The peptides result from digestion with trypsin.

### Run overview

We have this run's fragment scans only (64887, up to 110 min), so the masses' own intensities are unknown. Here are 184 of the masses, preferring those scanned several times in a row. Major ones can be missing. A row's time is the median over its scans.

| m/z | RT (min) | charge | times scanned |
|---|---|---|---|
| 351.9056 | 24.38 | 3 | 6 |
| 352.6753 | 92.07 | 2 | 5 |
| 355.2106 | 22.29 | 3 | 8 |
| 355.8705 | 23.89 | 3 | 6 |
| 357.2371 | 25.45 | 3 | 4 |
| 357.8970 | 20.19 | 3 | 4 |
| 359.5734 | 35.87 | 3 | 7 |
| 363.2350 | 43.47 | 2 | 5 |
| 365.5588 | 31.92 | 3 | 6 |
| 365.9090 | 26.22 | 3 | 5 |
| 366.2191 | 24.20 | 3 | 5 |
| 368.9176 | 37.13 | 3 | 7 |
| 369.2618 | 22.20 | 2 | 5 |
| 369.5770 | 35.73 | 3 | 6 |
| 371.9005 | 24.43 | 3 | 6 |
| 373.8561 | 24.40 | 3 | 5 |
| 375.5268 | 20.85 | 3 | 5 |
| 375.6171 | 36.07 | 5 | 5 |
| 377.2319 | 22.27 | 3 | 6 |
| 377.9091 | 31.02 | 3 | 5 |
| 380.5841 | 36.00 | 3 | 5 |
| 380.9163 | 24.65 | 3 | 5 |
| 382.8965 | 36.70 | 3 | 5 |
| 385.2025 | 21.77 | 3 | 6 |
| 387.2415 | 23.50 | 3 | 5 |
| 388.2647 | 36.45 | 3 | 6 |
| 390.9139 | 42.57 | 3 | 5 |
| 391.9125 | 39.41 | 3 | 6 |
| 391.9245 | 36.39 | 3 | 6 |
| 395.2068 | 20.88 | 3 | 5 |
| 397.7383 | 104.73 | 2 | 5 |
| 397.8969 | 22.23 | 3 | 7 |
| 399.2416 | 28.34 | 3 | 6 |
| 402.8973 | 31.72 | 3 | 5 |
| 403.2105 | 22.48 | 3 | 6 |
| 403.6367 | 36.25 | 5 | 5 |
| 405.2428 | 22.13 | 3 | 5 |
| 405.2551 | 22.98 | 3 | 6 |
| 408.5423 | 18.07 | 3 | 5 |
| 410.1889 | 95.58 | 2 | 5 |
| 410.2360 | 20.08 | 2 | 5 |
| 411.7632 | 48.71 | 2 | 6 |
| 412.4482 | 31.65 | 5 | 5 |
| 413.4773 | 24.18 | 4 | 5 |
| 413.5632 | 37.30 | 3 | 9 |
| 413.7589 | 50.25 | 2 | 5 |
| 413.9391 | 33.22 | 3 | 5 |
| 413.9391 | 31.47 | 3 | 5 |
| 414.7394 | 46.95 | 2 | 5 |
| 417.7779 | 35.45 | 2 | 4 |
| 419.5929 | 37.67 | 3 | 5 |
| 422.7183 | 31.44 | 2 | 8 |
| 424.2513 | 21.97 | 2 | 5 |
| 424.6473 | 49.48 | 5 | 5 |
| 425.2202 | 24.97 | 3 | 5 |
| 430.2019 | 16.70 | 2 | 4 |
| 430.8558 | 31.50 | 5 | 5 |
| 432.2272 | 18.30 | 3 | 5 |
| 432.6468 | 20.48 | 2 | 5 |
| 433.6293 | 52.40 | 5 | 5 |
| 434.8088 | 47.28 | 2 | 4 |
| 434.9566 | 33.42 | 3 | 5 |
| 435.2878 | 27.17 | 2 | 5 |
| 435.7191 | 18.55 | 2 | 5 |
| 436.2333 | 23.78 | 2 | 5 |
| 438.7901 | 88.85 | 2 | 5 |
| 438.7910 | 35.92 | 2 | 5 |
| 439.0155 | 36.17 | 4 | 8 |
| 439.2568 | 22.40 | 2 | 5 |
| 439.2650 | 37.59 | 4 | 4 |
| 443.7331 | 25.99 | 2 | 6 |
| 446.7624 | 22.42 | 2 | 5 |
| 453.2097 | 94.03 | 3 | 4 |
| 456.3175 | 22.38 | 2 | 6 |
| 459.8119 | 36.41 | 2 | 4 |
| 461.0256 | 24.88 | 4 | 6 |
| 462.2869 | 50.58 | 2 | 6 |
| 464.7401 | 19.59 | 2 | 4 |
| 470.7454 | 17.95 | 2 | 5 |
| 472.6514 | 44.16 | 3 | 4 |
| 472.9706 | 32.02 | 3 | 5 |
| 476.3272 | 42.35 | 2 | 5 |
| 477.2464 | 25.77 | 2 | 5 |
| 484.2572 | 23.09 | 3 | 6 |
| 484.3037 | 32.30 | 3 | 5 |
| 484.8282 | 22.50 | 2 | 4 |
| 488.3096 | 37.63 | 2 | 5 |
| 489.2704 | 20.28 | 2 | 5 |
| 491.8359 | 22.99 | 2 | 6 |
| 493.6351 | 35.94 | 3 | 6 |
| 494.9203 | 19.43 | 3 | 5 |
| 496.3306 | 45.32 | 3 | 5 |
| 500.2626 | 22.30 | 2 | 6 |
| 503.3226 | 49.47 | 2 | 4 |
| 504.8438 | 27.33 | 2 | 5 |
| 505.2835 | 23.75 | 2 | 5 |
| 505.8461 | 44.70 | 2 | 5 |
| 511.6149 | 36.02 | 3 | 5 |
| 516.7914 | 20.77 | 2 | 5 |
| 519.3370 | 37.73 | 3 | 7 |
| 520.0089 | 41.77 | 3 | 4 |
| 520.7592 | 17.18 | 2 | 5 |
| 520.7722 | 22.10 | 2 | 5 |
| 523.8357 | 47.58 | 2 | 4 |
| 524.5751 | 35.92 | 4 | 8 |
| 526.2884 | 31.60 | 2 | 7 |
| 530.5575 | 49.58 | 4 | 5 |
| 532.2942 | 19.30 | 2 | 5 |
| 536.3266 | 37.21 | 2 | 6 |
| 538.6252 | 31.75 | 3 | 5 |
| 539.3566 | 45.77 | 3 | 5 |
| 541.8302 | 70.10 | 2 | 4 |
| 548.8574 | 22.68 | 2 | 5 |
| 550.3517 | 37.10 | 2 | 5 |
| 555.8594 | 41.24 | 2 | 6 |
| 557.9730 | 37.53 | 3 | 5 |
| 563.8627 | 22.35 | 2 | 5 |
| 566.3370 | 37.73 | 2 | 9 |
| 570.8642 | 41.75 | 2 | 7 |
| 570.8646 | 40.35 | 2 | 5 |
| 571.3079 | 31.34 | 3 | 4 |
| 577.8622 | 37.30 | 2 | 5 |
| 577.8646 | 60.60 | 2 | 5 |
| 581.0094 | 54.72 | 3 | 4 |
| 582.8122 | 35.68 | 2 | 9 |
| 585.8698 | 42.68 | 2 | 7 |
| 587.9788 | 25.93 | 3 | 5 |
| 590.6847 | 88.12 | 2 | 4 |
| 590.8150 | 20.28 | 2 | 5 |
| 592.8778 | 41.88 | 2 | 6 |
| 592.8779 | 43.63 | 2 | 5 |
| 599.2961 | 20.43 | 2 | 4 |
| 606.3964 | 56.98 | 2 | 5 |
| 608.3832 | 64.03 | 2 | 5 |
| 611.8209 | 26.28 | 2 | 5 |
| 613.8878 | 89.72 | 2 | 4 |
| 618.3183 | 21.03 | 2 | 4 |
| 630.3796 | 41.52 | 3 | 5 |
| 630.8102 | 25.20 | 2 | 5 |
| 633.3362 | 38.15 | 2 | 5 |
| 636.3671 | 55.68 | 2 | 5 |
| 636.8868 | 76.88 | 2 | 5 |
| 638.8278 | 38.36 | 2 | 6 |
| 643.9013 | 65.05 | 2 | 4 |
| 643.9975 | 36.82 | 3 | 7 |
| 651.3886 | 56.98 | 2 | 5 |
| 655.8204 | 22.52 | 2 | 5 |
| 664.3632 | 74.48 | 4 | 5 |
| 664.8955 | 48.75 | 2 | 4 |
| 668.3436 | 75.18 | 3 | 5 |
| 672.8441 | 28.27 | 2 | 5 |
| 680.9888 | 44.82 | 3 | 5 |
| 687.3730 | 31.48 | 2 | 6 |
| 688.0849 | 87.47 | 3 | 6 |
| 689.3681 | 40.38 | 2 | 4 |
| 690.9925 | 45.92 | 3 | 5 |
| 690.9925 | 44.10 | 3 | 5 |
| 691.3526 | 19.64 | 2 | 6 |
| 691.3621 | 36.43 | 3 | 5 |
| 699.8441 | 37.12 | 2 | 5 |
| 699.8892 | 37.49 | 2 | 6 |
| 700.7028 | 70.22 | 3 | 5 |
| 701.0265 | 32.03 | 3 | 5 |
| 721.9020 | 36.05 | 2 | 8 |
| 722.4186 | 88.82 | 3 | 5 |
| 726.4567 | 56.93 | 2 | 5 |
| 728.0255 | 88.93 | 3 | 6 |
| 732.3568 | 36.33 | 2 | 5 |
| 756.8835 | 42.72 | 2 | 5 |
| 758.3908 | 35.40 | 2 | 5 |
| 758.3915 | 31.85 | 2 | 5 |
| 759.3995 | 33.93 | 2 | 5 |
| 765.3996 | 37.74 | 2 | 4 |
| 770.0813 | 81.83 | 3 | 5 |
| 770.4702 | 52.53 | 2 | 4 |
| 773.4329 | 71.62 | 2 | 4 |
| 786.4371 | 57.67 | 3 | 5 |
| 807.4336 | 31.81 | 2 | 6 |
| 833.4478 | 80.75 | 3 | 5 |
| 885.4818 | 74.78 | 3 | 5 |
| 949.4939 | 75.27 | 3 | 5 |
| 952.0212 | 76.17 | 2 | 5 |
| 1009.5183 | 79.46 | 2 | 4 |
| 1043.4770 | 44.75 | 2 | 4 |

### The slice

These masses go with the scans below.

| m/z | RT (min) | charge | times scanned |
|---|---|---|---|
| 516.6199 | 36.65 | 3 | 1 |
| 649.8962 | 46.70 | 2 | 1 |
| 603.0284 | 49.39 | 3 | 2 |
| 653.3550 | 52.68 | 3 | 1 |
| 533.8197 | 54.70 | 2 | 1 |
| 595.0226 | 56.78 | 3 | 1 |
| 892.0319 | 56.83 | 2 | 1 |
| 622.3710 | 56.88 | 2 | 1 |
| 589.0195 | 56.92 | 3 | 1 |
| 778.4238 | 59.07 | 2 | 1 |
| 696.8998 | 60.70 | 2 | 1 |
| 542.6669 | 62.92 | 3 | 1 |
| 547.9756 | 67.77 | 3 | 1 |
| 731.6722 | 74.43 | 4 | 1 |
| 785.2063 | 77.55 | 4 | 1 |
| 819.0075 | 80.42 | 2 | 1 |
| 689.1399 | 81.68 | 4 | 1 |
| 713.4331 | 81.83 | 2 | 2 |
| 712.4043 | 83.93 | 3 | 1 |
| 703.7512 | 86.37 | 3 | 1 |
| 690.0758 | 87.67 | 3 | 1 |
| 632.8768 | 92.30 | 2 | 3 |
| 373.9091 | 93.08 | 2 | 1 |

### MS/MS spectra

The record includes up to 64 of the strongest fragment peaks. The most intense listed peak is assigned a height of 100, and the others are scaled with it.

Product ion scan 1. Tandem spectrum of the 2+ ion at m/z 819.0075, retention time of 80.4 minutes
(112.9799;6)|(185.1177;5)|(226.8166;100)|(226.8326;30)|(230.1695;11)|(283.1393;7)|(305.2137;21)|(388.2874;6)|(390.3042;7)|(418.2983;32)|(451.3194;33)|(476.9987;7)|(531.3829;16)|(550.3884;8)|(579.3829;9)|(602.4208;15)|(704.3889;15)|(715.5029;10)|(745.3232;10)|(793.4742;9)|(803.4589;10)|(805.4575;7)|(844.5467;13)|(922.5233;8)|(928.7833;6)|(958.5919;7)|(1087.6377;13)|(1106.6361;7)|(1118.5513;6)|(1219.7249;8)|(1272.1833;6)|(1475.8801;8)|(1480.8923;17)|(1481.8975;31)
Leading candidate: [TMTpro]-LLALENEVK[TMTpro]
Probability: 0.99
Peaks accounted for:
451.3194 y1
550.3884 y2
793.4742 y4
922.5233 y5
1106.6361 y7
1219.7249 y8
418.2983 b1
531.3829 b2
602.4208 b3
715.5029 b4
844.5467 b5
958.5919 b6
1087.6377 b7
390.3042 a1
305.2137 tag ion

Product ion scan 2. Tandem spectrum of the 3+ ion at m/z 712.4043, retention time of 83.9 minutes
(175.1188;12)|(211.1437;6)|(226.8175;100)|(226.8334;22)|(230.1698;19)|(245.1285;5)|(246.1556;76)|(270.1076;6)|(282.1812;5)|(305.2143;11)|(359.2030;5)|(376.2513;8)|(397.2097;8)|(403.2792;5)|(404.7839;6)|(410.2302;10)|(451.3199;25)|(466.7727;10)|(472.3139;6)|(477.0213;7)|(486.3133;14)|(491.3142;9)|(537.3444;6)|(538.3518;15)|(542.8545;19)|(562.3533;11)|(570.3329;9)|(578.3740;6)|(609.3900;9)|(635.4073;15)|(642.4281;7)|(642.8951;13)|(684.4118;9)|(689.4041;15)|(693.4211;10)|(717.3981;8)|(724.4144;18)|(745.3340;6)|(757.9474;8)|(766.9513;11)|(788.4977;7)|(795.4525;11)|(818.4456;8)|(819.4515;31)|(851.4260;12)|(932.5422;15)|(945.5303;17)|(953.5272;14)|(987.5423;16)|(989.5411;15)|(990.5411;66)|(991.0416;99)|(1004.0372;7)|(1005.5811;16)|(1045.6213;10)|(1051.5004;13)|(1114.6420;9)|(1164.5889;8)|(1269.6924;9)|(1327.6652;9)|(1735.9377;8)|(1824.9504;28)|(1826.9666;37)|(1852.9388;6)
Leading candidate: [TMTpro]-AK[TMTpro]YIAETFLEDAR
Probability: 0.99
Peaks accounted for:
175.1188 y1
246.1556 y2
851.4260 y7
1051.5004 y9
1164.5889 y10
1327.6652 y11
376.2513 b1
404.7839 b2(2+)
486.3133 b3(2+)
542.8545 b4(2+)
578.3740 b5(2+)
642.8951 b6(2+)
693.4211 b7(2+)
766.9513 b8(2+)
945.5303 b11(2+)
684.4118 b7-H2O(2+)
757.9474 b8-H2O(2+)
305.2143 tag ion

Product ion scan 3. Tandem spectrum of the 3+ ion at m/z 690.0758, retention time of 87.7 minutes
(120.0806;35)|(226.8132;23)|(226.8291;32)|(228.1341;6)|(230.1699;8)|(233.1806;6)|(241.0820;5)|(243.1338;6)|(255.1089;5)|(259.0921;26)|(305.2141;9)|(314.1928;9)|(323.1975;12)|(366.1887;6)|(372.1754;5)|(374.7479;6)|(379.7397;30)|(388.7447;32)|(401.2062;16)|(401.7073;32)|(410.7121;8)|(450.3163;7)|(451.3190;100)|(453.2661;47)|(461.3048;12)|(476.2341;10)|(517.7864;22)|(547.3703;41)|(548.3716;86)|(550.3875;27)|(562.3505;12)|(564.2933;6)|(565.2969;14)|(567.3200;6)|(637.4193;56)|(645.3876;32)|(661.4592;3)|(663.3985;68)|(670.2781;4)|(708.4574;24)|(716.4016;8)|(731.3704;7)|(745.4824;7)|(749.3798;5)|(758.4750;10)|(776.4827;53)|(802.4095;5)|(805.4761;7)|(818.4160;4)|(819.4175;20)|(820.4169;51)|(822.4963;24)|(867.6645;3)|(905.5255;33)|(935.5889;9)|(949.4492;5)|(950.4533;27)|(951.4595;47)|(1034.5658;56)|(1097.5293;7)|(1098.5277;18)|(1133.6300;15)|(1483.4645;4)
Leading candidate: [TMTpro]-GVTTIEEVLNASVK[TMTpro]
Probability: 0.99
Peaks accounted for:
451.3190 y1
550.3875 y2
637.4193 y3
708.4574 y4
822.4963 y5
935.5889 y6
461.3048 b2
562.3505 b3
663.3985 b4
776.4827 b5
905.5255 b6
1034.5658 b7
1133.6300 b8
805.4761 y5-NH3
645.3876 b4-H2O
758.4750 b5-H2O
228.1341 internal LN
241.0820 internal EE-H2O
243.1338 internal IE
259.0921 internal EE
372.1754 internal IEE
305.2141 tag ion

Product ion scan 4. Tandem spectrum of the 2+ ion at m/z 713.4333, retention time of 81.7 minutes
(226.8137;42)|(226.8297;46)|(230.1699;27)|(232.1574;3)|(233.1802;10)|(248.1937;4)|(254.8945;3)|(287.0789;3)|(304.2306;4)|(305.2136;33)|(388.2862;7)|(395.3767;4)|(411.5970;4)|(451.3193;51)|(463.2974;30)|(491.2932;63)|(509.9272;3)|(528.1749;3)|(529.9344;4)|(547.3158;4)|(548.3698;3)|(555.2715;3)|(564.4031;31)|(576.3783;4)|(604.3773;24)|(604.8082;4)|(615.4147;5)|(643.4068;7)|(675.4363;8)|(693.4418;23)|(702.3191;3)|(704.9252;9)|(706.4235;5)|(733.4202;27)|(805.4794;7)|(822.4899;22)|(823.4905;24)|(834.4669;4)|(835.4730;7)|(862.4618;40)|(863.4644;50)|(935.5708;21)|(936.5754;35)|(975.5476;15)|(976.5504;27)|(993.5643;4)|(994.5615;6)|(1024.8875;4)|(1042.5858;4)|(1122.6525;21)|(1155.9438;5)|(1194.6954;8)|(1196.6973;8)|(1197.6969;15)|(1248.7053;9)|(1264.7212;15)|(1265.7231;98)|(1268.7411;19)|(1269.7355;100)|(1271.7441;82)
Leading candidate: not identified

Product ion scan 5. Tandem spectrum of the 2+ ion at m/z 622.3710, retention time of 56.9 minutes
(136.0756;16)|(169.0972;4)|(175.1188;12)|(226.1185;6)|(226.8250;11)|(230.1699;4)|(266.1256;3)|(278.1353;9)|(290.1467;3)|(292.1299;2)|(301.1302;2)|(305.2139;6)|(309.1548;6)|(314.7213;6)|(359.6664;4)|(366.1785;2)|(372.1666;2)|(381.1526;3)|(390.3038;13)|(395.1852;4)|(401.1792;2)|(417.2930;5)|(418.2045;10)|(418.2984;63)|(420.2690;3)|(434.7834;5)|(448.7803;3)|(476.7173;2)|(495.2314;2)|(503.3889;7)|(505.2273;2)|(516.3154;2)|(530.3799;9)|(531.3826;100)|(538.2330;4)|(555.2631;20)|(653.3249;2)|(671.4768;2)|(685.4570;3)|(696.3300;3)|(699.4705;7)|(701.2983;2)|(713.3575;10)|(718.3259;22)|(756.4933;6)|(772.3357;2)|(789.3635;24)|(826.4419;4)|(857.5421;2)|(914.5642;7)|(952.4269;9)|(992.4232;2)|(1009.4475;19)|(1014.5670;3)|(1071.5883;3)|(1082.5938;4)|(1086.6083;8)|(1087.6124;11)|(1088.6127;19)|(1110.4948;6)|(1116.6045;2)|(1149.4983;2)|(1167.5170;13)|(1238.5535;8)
Leading candidate: [TMTpro]-LLPGPTGER
Probability: 0.95
Peaks accounted for:
175.1188 y1
713.3575 y7
826.4419 y8
418.2984 b1
531.3826 b2
685.4570 b4
696.3300 y7-NH3
390.3038 a1
503.3889 a2
305.2139 tag ion
Looks chimeric with: [TMTpro]-LIPAGTGYAYHQDR/3 at m/z 622.67, with y2 290.1467, y3 418.2045, y4 555.2631, b4 699.4705, y5 718.3259, b5 756.4933, y6 789.3635, b6 857.5421, b7 914.5642, y7 952.4269, y8 1009.4475, y9 1110.4948, y10 1167.5170, y11 1238.5535

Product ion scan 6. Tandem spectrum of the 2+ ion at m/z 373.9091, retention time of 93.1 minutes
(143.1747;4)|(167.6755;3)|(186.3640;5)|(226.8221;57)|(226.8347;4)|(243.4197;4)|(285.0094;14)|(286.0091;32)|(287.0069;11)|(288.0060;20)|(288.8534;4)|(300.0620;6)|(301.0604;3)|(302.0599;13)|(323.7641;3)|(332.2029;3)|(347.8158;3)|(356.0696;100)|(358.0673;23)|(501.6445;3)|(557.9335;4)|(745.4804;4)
Leading candidate: unassigned

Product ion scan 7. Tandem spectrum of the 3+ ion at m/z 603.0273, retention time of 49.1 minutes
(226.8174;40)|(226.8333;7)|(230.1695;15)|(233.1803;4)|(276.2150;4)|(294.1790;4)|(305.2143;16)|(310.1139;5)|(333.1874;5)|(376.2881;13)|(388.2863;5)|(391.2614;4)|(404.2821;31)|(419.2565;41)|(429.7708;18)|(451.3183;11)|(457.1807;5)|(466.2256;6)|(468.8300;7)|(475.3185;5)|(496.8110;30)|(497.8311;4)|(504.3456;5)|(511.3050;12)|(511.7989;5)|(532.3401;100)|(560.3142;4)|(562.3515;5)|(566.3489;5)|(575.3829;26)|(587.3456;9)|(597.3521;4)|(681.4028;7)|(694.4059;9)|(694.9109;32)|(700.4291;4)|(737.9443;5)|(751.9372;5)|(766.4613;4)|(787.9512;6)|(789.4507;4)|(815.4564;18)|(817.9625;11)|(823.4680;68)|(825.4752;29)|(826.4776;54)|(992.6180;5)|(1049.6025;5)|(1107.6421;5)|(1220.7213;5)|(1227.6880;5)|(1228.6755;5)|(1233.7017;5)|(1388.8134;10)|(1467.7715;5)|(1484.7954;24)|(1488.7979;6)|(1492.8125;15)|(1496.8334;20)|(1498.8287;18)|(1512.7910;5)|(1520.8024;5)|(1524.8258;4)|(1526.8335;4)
Leading candidate: [TMTpro]-NPALDK[TMTpro]NLGTR
Probability: 0.99
Peaks accounted for:
333.1874 y3
560.3142 y5
992.6180 y6
496.8110 y6(2+)
1107.6421 y7
1220.7213 y8
1388.8134 y10
694.9109 y10(2+)
419.2565 b1
587.3456 b3
700.4291 b4
815.4564 b5
681.4028 b7(2+)
737.9443 b8(2+)
766.4613 b9(2+)
391.2614 a1
597.3521 p-NH3(3+)
305.2143 tag ion

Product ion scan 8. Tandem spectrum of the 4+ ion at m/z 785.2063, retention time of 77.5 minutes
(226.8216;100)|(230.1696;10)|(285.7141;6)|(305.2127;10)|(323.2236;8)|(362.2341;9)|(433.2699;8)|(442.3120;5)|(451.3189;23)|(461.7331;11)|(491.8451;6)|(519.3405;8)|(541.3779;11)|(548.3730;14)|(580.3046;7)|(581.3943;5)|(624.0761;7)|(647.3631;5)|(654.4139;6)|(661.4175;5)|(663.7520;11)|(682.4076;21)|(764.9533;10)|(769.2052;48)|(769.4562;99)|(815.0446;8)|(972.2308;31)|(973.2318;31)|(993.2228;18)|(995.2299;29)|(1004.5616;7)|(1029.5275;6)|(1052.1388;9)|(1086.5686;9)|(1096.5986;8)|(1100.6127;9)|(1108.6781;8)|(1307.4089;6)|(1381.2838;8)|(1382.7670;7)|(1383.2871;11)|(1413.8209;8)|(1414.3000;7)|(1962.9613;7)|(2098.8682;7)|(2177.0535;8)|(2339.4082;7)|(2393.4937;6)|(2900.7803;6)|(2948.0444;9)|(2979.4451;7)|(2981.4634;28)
Leading candidate: [TMTpro]-GAM[Oxidation]ENVIDMDLK[TMTpro]DVVK[TMTpro]K[TMTpro]
Probability: 0.90
Peaks accounted for:
451.3189 y1
442.3120 y2(2+)
491.8451 y3(2+)
541.3779 y4(2+)
815.0446 y6(2+)
581.3943 y7(3+)
1052.1388 y10(2+)
1108.6781 y11(2+)
362.2341 b1
433.2699 b2
580.3046 b3
1086.5686 b8-CH4SO
769.2052 p-CH4SO(4+)
305.2127 tag ion
769.4562 p-CH4SO(4+) 13C

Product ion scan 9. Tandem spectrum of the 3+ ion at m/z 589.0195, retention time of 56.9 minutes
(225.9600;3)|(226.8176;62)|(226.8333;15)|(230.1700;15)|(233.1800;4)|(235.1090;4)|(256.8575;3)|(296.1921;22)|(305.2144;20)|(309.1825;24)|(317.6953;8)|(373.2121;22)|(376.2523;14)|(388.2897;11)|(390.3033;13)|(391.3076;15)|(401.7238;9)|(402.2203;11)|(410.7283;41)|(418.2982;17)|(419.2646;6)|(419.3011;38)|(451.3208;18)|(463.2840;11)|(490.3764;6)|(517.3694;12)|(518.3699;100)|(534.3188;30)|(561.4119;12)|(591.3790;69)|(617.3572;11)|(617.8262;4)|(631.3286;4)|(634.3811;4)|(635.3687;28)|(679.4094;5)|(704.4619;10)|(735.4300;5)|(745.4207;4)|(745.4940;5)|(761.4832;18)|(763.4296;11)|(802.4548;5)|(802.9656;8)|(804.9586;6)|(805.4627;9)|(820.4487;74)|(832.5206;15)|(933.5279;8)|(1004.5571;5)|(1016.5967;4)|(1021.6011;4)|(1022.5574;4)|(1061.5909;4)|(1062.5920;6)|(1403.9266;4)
Leading candidate: [TMTpro]-GTATQGIAGIGT[Dehydrated]K[TMTpro]
Probability: 0.90
Peaks accounted for:
451.3208 y1
591.3790 y3
296.1921 y3(2+)
704.4619 y4
761.4832 y5
832.5206 y6
463.2840 b2
534.3188 b3
635.3687 b4
763.4296 b5
820.4487 b6
933.5279 b7
1061.5909 b9
617.3572 b4-H2O
745.4207 b5-H2O
735.4300 a5
305.2144 tag ion
1062.5920 b9 13C

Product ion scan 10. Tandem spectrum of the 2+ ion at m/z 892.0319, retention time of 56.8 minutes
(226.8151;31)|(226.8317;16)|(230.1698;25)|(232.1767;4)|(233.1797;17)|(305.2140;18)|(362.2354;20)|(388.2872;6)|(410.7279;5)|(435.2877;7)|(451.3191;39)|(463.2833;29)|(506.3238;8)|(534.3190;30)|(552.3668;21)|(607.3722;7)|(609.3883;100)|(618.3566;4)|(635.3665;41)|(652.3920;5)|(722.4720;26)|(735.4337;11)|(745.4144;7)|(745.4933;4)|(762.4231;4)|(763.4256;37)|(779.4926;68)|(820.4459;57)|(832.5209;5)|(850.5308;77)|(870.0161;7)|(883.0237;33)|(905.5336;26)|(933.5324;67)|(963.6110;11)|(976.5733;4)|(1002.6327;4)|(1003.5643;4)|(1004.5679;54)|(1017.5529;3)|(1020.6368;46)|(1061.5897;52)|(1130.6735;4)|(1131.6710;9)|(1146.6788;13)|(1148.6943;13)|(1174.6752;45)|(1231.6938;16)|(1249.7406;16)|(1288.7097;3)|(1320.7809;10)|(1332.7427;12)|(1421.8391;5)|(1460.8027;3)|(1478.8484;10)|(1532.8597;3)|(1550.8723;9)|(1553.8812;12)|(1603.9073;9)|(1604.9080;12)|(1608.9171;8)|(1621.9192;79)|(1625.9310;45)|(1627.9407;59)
Compared with scan 9, this peptide measures about 18.01 Da heavier. Shared peaks include that scan's b2, b3, b4, b5, b6, b7, b9 and y1. Moved by the same mass: scan 9's y3 to 609.3883, y4 to 722.4720, y5 to 779.4926, y6 to 850.5308.
Leading candidate: [TMTpro]-GTATQGIAGIGTK[TMTpro]
Probability: 0.99
Peaks accounted for:
451.3191 y1
552.3668 y2
609.3883 y3
722.4720 y4
779.4926 y5
850.5308 y6
963.6110 y7
1020.6368 y8
1148.6943 y9
1249.7406 y10
1320.7809 y11
1421.8391 y12
362.2354 b1
463.2833 b2
534.3190 b3
635.3665 b4
763.4256 b5
820.4459 b6
933.5324 b7
1004.5679 b8
1061.5897 b9
1174.6752 b10
1231.6938 b11
1332.7427 b12
832.5209 y6-H2O
1002.6327 y8-H2O
1130.6735 y9-H2O
1131.6710 y9-NH3
745.4144 b5-H2O
435.2877 a2
506.3238 a3
607.3722 a4
735.4337 a5
905.5336 a7
976.5733 a8
1146.6788 a10
883.0237 p-H2O(2+)
305.2140 tag ion

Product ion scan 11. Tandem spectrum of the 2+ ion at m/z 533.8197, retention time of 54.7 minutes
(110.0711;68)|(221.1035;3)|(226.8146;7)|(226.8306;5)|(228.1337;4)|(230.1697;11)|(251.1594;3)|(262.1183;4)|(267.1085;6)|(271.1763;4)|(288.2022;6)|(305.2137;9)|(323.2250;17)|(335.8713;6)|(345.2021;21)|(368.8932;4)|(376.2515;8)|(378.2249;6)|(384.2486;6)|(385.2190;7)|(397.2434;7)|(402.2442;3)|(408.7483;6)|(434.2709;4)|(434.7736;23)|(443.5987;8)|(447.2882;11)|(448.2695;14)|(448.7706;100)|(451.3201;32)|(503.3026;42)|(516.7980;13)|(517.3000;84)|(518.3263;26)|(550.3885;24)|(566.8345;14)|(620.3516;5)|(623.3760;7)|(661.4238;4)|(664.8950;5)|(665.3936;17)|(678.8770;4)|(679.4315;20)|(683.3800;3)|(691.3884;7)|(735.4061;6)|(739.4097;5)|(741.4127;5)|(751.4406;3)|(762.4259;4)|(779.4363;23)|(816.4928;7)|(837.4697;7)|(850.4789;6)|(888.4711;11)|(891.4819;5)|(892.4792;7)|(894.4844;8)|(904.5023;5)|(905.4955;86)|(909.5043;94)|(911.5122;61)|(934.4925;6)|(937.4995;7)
Leading candidate: [TMTpro]-AAAFNIR
Probability: 0.90
Peaks accounted for:
288.2022 y2
402.2442 y3
620.3516 y5
691.3884 y6
376.2515 b1
447.2882 b2
518.3263 b3
665.3936 b4
779.4363 b5
271.1763 y2-NH3
385.2190 y3-NH3
751.4406 a5
305.2137 tag ion

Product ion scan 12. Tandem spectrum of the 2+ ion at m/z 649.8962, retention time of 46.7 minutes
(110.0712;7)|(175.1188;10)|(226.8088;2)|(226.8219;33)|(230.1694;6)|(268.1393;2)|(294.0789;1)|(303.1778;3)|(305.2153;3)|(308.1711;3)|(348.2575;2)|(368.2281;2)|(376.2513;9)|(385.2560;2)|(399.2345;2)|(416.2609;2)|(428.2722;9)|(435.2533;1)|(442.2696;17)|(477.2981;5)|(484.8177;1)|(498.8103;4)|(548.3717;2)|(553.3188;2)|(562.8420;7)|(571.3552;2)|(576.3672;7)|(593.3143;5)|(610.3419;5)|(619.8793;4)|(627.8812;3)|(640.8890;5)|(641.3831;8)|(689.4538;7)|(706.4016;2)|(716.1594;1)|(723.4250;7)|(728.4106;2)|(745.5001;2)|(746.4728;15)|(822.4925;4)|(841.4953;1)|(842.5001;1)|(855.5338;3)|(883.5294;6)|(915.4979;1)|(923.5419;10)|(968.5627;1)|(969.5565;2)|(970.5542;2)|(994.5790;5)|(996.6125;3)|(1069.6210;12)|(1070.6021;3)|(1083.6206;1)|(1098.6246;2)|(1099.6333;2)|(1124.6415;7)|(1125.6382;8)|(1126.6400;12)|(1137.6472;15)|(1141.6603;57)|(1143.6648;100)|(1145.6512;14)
Leading candidate: [TMTpro]-ATVLGHIQR
Probability: 0.99
Peaks accounted for:
175.1188 y1
303.1778 y2
416.2609 y3
553.3188 y4
610.3419 y5
723.4250 y6
822.4925 y7
923.5419 y8
376.2513 b1
477.2981 b2
576.3672 b3
689.4538 b4
746.4728 b5
883.5294 b6
442.2696 b6(2+)
996.6125 b7
498.8103 b7(2+)
562.8420 b8(2+)
399.2345 y3-NH3
593.3143 y5-NH3
706.4016 y6-NH3
348.2575 a1
548.3717 a3
855.5338 a6
640.8890 p-H2O(2+)
641.3831 p-NH3(2+)
308.1711 internal LGH
110.0712 immonium H
305.2153 tag ion

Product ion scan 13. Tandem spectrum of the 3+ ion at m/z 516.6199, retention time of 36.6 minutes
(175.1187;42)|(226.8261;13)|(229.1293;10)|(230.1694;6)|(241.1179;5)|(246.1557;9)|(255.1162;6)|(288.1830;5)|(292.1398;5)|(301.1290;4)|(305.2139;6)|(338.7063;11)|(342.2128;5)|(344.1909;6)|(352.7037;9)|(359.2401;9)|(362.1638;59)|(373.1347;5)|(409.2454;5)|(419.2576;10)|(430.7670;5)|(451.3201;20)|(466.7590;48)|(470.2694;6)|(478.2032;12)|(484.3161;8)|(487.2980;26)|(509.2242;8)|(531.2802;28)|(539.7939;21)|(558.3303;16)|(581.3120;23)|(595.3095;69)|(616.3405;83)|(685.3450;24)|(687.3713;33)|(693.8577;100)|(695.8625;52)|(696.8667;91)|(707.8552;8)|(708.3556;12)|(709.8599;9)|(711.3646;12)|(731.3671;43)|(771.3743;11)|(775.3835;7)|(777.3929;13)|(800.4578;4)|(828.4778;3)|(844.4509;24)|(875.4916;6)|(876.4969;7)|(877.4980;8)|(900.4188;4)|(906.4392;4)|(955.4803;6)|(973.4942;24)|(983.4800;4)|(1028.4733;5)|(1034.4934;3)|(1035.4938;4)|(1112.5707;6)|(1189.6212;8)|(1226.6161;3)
Leading candidate: [TMTpro]-NREIDEQIAR
Probability: 0.99
Peaks accounted for:
175.1187 y1
246.1557 y2
359.2401 y3
487.2980 y4
616.3405 y5
731.3671 y6
844.4509 y7
973.4942 y8
419.2576 b1
288.1830 b2(2+)
352.7037 b3(2+)
409.2454 b4(2+)
466.7590 b5(2+)
531.2802 b6(2+)
1189.6212 b7
595.3095 b7(2+)
687.3713 b9(2+)
229.1293 y2-NH3
342.2128 y3-NH3
470.2694 y4-NH3
955.4803 y8-H2O
1112.5707 y9-NH3
558.3303 b2-NH3
344.1909 b3-NH3(2+)
800.4578 b4-NH3
373.1347 internal DEQ
305.2139 tag ion

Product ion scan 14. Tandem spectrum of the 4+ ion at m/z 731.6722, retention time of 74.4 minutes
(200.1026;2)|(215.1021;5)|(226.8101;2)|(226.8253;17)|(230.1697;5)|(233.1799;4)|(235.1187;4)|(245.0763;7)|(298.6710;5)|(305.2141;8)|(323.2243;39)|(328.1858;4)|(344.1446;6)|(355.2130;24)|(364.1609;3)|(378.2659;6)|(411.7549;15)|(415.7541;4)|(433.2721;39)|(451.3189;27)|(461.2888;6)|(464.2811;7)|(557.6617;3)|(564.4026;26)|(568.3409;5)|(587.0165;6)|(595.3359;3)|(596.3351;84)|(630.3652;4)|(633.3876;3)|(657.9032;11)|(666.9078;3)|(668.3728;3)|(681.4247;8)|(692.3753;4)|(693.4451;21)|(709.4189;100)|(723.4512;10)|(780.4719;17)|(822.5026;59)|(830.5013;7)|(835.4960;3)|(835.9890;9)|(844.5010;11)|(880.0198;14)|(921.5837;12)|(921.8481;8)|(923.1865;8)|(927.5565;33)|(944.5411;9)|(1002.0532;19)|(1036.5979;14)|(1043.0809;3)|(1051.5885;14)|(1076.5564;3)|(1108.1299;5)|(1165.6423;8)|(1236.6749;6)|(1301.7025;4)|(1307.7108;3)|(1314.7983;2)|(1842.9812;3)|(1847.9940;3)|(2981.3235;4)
Leading candidate: [TMTpro]-FTRIDRLPPYVFNITAELK[TMTpro] with a sodium ion in place of a proton (+21.982 Da) (unlocalised)
Probability: 0.40
Peaks accounted for:
451.3189 y1
564.4026 y2
693.4451 y3
433.2721 y5(2+)
1051.5885 y15(2+)
1108.1299 y16(2+)
1236.6749 y18(2+)
709.4189 b3
355.2130 b3(2+)
822.5026 b4
411.7549 b4(2+)
1043.0809 y15-NH3(2+)
681.4247 a3
305.2141 tag ion

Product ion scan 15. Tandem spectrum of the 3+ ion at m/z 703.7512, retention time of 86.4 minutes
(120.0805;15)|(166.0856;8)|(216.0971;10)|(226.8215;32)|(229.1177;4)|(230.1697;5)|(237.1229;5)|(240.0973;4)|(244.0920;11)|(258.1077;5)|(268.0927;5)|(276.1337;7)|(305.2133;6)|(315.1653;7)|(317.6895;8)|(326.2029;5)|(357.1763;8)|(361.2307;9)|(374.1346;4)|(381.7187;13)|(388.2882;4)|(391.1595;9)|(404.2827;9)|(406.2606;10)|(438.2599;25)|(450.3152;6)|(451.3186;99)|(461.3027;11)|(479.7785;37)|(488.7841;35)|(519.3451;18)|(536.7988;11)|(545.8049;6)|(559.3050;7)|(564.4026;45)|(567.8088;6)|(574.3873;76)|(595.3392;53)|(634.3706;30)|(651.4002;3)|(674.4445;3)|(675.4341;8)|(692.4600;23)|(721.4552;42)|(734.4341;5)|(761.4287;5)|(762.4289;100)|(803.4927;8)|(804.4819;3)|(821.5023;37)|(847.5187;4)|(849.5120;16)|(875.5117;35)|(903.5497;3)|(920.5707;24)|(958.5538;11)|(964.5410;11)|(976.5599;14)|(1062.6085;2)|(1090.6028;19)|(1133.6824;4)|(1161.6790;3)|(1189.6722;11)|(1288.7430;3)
Leading candidate: [TMTpro]-TIDQITNVVEQIK[TMTpro]
Probability: 0.99
Peaks accounted for:
451.3186 y1
564.4026 y2
692.4600 y3
821.5023 y4
920.5707 y5
1133.6824 y7
406.2606 b1
519.3451 b2
634.3706 b3
762.4289 b4
875.5117 b5
976.5599 b6
1090.6028 b7
1189.6722 b8
1288.7430 b9
675.4341 y3-NH3
803.4927 y4-H2O
804.4819 y4-NH3
903.5497 y5-NH3
958.5538 b6-H2O
734.4341 a4
847.5187 a5
1062.6085 a7
1161.6790 a8
216.0971 internal TN
229.1177 internal ID
240.0973 internal EQ-H2O
244.0920 internal DQ
258.1077 internal EQ
315.1653 internal TNV
357.1763 internal IDQ
305.2133 tag ion

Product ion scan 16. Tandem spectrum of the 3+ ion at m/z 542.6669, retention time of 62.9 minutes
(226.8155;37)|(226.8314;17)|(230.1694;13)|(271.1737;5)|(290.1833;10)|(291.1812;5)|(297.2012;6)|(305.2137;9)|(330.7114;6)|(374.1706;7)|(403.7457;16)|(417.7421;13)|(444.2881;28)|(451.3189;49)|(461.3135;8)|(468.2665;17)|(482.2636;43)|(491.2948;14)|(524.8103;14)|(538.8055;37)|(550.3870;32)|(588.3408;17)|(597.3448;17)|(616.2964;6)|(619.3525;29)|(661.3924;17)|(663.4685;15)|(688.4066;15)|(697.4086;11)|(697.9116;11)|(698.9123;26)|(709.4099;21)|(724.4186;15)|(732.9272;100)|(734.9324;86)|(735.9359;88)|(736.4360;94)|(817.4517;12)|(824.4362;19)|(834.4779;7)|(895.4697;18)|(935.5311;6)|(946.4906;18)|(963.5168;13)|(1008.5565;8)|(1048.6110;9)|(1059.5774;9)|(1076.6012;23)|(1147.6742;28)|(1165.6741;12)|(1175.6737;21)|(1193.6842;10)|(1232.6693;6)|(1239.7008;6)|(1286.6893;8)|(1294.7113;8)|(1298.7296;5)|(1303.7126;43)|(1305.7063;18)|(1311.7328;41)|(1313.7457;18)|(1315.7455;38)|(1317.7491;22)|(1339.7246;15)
Leading candidate: [TMTpro]-RPFEELVK[TMTpro]
Probability: 0.99
Peaks accounted for:
451.3189 y1
550.3870 y2
663.4685 y3
1165.6741 y7
461.3135 b1
834.4779 b4
417.7421 b4(2+)
963.5168 b5
482.2636 b5(2+)
1076.6012 b6
538.8055 b6(2+)
1175.6737 b7
588.3408 b7(2+)
1147.6742 y7-H2O
271.1737 b2-NH3(2+)
688.4066 b3-NH3
817.4517 b4-NH3
946.4906 b5-NH3
1059.5774 b6-NH3
935.5311 a5
1048.6110 a6
374.1706 internal PFE
616.2964 internal PFEEL
305.2137 tag ion

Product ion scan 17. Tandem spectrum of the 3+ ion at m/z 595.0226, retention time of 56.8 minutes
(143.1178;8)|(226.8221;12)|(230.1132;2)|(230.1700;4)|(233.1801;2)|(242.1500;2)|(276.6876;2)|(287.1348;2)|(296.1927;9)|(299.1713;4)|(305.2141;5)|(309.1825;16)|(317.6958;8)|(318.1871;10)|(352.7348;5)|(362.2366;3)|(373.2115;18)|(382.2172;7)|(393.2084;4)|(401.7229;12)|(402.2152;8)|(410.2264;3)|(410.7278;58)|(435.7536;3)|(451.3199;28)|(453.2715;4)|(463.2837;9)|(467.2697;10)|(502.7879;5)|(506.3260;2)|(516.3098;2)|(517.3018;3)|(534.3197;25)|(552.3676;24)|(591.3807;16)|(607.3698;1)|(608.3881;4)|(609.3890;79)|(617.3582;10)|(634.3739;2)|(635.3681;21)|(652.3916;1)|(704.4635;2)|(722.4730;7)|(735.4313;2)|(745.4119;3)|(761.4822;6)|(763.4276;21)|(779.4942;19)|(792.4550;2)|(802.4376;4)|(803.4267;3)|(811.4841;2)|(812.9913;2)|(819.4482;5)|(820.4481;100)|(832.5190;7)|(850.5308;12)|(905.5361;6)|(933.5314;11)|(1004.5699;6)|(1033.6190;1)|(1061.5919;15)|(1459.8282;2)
Same neutral mass as scan 10, in a different charge state and at about the same time. Shared peaks include that scan's b8, b9, y1, y2, y3, y4, y5 and y6.
Leading candidate: [TMTpro]-GTATQGIAGIGTK[TMTpro]
Probability: 0.99
Peaks accounted for:
451.3199 y1
552.3676 y2
276.6876 y2(2+)
609.3890 y3
722.4730 y4
779.4942 y5
850.5308 y6
362.2366 b1
463.2837 b2
534.3197 b3
635.3681 b4
763.4276 b5
820.4481 b6
933.5314 b7
1004.5699 b8
1061.5919 b9
591.3807 y3-H2O
296.1927 y3-H2O(2+)
704.4635 y4-H2O
352.7348 y4-H2O(2+)
761.4822 y5-H2O
832.5190 y6-H2O
516.3098 b3-H2O
617.3582 b4-H2O
745.4119 b5-H2O
802.4376 b6-H2O
803.4267 b6-NH3
506.3260 a3
607.3698 a4
735.4313 a5
792.4550 a6
905.5361 a7
230.1132 internal TQ
242.1500 internal GIA
287.1348 internal TQG
299.1713 internal QGI
305.2141 tag ion

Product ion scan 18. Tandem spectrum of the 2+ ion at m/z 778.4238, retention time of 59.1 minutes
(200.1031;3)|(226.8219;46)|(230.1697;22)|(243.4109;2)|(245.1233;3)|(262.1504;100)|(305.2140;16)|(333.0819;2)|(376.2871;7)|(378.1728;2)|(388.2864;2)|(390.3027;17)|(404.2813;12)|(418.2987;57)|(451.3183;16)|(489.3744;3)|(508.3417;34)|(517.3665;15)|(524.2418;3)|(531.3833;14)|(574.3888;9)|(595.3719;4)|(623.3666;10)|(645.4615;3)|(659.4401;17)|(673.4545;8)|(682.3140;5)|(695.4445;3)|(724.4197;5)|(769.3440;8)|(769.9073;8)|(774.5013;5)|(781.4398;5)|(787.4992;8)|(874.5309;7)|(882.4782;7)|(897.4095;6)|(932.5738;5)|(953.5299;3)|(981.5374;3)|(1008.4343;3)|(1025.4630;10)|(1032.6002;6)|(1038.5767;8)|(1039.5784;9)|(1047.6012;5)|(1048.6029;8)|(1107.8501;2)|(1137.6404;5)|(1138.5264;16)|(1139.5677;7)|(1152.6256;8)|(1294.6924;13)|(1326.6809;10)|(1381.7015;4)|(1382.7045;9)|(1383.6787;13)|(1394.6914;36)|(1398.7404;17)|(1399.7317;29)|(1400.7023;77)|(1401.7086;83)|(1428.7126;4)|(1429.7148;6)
Leading candidate: [TMTpro]-LLQQSGTFDSR
Probability: 0.99
Peaks accounted for:
262.1504 y2
524.2418 y4
682.3140 y6
769.3440 y7
897.4095 y8
1025.4630 y9
418.2987 b1
531.3833 b2
659.4401 b3
787.4992 b4
874.5309 b5
1032.6002 b7
1294.6924 b9
245.1233 y2-NH3
1008.4343 y9-NH3
390.3027 a1
769.9073 p-NH3(2+)
305.2140 tag ion

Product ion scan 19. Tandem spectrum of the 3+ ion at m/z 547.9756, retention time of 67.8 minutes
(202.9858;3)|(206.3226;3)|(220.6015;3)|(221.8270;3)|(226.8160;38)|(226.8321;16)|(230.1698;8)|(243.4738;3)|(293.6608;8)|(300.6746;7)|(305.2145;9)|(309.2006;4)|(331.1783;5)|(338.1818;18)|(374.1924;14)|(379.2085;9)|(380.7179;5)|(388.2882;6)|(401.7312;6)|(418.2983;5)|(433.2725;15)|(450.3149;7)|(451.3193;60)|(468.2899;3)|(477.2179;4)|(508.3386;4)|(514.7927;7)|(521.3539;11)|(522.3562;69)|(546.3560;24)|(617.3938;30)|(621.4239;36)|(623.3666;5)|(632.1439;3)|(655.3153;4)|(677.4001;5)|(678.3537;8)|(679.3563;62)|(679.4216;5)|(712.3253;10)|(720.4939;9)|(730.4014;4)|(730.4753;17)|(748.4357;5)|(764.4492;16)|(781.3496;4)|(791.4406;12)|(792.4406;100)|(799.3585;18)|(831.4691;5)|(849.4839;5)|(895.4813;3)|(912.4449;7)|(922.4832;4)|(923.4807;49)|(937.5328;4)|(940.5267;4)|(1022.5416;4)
Leading candidate: [TMTpro]-QLALISGTTDYR
Probability: 0.99
Peaks accounted for:
338.1818 y2
712.3253 y6
799.3585 y7
912.4449 y8
433.2725 b1
546.3560 b2
617.3938 b3
730.4753 b4
781.3496 y7-H2O
305.2145 tag ion
Looks chimeric with: [TMTpro]-DTTGLMVVAK[TMTpro]/3 at m/z 548.33, with y1 451.3193, y2 522.3562, y3 621.4239, b4 679.3563, y4 720.4939, b5 792.4406, b6 923.4807

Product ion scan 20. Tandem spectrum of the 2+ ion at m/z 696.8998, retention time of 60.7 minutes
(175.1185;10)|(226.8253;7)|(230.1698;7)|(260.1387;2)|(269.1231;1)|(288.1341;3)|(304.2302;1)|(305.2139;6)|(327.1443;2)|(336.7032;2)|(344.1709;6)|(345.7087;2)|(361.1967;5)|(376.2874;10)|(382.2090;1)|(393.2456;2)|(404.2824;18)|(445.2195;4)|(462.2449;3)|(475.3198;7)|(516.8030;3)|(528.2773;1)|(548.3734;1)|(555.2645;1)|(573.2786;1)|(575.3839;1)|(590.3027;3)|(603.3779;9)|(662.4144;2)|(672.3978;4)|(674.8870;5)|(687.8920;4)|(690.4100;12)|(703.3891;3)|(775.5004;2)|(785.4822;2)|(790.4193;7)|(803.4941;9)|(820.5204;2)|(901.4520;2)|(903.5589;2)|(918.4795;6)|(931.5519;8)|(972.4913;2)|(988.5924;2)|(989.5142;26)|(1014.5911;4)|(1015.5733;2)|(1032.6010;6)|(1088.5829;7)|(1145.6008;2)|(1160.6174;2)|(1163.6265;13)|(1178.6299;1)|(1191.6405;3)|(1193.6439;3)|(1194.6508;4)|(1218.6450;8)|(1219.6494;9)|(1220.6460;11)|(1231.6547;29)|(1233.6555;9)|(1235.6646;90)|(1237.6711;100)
Leading candidate: [TMTpro]-VAQSLQTWR
Probability: 0.99
Peaks accounted for:
175.1185 y1
361.1967 y2
462.2449 y3
590.3027 y4
703.3891 y5
790.4193 y6
918.4795 y7
989.5142 y8
404.2824 b1
475.3198 b2
603.3779 b3
690.4100 b4
803.4941 b5
931.5519 b6
1032.6010 b7
344.1709 y2-NH3
445.2195 y3-NH3
573.2786 y4-NH3
901.4520 y7-NH3
972.4913 y8-NH3
672.3978 b4-H2O
785.4822 b5-H2O
1014.5911 b7-H2O
1015.5733 b7-NH3
376.2874 a1
575.3839 a3
662.4144 a4
775.5004 a5
903.5589 a6
687.8920 p-H2O(2+)
305.2139 tag ion

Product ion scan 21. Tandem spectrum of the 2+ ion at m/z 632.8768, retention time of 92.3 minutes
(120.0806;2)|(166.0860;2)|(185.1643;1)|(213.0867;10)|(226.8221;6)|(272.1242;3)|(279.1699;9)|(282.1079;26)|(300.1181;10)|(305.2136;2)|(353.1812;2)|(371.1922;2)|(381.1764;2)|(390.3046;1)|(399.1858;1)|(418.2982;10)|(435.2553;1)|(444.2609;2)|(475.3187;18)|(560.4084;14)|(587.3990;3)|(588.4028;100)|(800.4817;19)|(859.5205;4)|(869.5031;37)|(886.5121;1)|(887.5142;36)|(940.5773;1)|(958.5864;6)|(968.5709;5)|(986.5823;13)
Leading candidate: [TMTpro]-LGLPDSVIF
Probability: 0.99
Peaks accounted for:
166.0860 y1
279.1699 y2
418.2982 b1
475.3187 b2
588.4028 b3
800.4817 b5
887.5142 b6
986.5823 b7
869.5031 b6-H2O
968.5709 b7-H2O
390.3046 a1
560.4084 a3
859.5205 a6
958.5864 a7
213.0867 internal PD
282.1079 internal PDS-H2O
300.1181 internal PDS
399.1858 internal PDSV
120.0806 immonium F
305.2136 tag ion

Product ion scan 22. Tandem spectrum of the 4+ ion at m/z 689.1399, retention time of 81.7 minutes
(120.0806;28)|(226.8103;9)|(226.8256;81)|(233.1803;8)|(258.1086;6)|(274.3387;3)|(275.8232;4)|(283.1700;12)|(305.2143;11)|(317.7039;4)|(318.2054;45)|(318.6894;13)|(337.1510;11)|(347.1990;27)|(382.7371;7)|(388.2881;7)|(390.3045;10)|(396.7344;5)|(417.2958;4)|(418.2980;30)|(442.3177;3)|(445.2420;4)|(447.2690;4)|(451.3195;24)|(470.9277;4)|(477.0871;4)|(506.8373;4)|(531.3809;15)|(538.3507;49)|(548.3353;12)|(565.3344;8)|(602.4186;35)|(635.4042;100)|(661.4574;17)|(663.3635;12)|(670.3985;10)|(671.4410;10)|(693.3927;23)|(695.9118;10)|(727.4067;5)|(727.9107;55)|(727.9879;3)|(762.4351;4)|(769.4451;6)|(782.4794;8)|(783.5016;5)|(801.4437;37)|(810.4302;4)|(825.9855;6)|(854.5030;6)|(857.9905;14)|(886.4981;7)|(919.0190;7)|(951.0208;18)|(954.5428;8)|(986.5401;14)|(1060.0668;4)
Leading candidate: [TMTpro]-IM[Oxidation]AGVDK[TMTpro]DFLGEAFPSK[TMTpro]
Probability: 0.99
Peaks accounted for:
451.3195 y1
538.3507 y2
635.4042 y3
318.2054 y3(2+)
782.4794 y4
418.2980 b1
565.3344 b2
693.3927 b4
670.3985 b7(2+)
727.9107 b8(2+)
801.4437 b9(2+)
857.9905 b10(2+)
886.4981 b11(2+)
951.0208 b12(2+)
986.5401 b13(2+)
1060.0668 b14(2+)
382.7371 y4-H2O(2+)
390.3045 a1
258.1086 internal GEA
548.3353 internal DK[TMTpro]
663.3635 internal DK[TMTpro]D
762.4351 internal VDK[TMTpro]D
810.4302 internal DK[TMTpro]DF
120.0806 immonium F
305.2143 tag ion

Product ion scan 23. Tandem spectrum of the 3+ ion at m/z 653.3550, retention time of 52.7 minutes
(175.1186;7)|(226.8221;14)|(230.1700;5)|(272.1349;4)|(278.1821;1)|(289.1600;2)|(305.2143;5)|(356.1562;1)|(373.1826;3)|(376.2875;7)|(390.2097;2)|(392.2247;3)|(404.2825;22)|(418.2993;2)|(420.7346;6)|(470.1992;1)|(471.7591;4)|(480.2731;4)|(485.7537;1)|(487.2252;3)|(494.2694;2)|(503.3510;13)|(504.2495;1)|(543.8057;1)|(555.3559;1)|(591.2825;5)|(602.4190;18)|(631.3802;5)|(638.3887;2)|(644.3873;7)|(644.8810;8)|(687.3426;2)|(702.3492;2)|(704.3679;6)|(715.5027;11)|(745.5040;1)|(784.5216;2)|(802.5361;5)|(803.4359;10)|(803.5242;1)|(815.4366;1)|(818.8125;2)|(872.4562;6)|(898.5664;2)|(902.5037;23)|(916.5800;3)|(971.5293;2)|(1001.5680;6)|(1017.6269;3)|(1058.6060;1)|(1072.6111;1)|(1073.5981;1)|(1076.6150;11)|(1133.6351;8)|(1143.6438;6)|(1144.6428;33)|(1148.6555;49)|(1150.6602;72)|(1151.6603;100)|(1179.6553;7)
Leading candidate: [TMTpro]-IHNNGFVGIGNSAPTR
Probability: 0.90
Peaks accounted for:
175.1186 y1
702.3492 y7
815.4366 y8
872.4562 y9
971.5293 y10
418.2993 b1
555.3559 b2
278.1821 b2(2+)
392.2247 b4(2+)
420.7346 b5(2+)
494.2694 b6(2+)
543.8057 b7(2+)
485.7537 b6-NH3(2+)
305.2143 tag ion
Looks chimeric with: [TMTpro]-VVVLSNTNR/2 at m/z 653.39, with y2 289.1600, y3 390.2097, b2 503.3510, y4 504.2495, y5 591.2825, b3 602.4190, y6 704.3679, b4 715.5027, b5 802.5361, y7 803.4359, y8 902.5037, b6 916.5800, b7 1017.6269

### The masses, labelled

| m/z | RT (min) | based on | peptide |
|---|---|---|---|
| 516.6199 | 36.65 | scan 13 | [TMTpro]-NREIDEQIAR |
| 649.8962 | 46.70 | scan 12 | [TMTpro]-ATVLGHIQR |
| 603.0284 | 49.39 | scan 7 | [TMTpro]-NPALDK[TMTpro]NLGTR |
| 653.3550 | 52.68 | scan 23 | [TMTpro]-IHNNGFVGIGNSAPTR |
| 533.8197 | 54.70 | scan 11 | [TMTpro]-AAAFNIR |
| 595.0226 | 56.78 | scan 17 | [TMTpro]-GTATQGIAGIGTK[TMTpro] |
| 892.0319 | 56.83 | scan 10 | [TMTpro]-GTATQGIAGIGTK[TMTpro] |
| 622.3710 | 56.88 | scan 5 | [TMTpro]-LLPGPTGER |
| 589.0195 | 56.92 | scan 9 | [TMTpro]-GTATQGIAGIGT[Dehydrated]K[TMTpro] |
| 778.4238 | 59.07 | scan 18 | [TMTpro]-LLQQSGTFDSR |
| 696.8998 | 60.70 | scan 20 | [TMTpro]-VAQSLQTWR |
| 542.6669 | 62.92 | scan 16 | [TMTpro]-RPFEELVK[TMTpro] |
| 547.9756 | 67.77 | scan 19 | [TMTpro]-QLALISGTTDYR |
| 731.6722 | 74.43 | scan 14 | [TMTpro]-FTRIDRLPPYVFNITAELK[TMTpro] and a sodium ion in place of a proton (+21.982 Da), position not fixed by the fragments (only a guess) |
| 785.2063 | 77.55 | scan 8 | [TMTpro]-GAM[Oxidation]ENVIDMDLK[TMTpro]DVVK[TMTpro]K[TMTpro] |
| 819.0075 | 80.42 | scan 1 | [TMTpro]-LLALENEVK[TMTpro] |
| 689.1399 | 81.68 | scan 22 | [TMTpro]-IM[Oxidation]AGVDK[TMTpro]DFLGEAFPSK[TMTpro] |
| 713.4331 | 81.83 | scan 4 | unlabelled |
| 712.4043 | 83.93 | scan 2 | [TMTpro]-AK[TMTpro]YIAETFLEDAR |
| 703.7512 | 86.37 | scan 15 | [TMTpro]-TIDQITNVVEQIK[TMTpro] |
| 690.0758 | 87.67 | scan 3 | [TMTpro]-GVTTIEEVLNASVK[TMTpro] |
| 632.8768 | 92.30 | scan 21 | [TMTpro]-LGLPDSVIF |
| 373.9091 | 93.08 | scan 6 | unlabelled |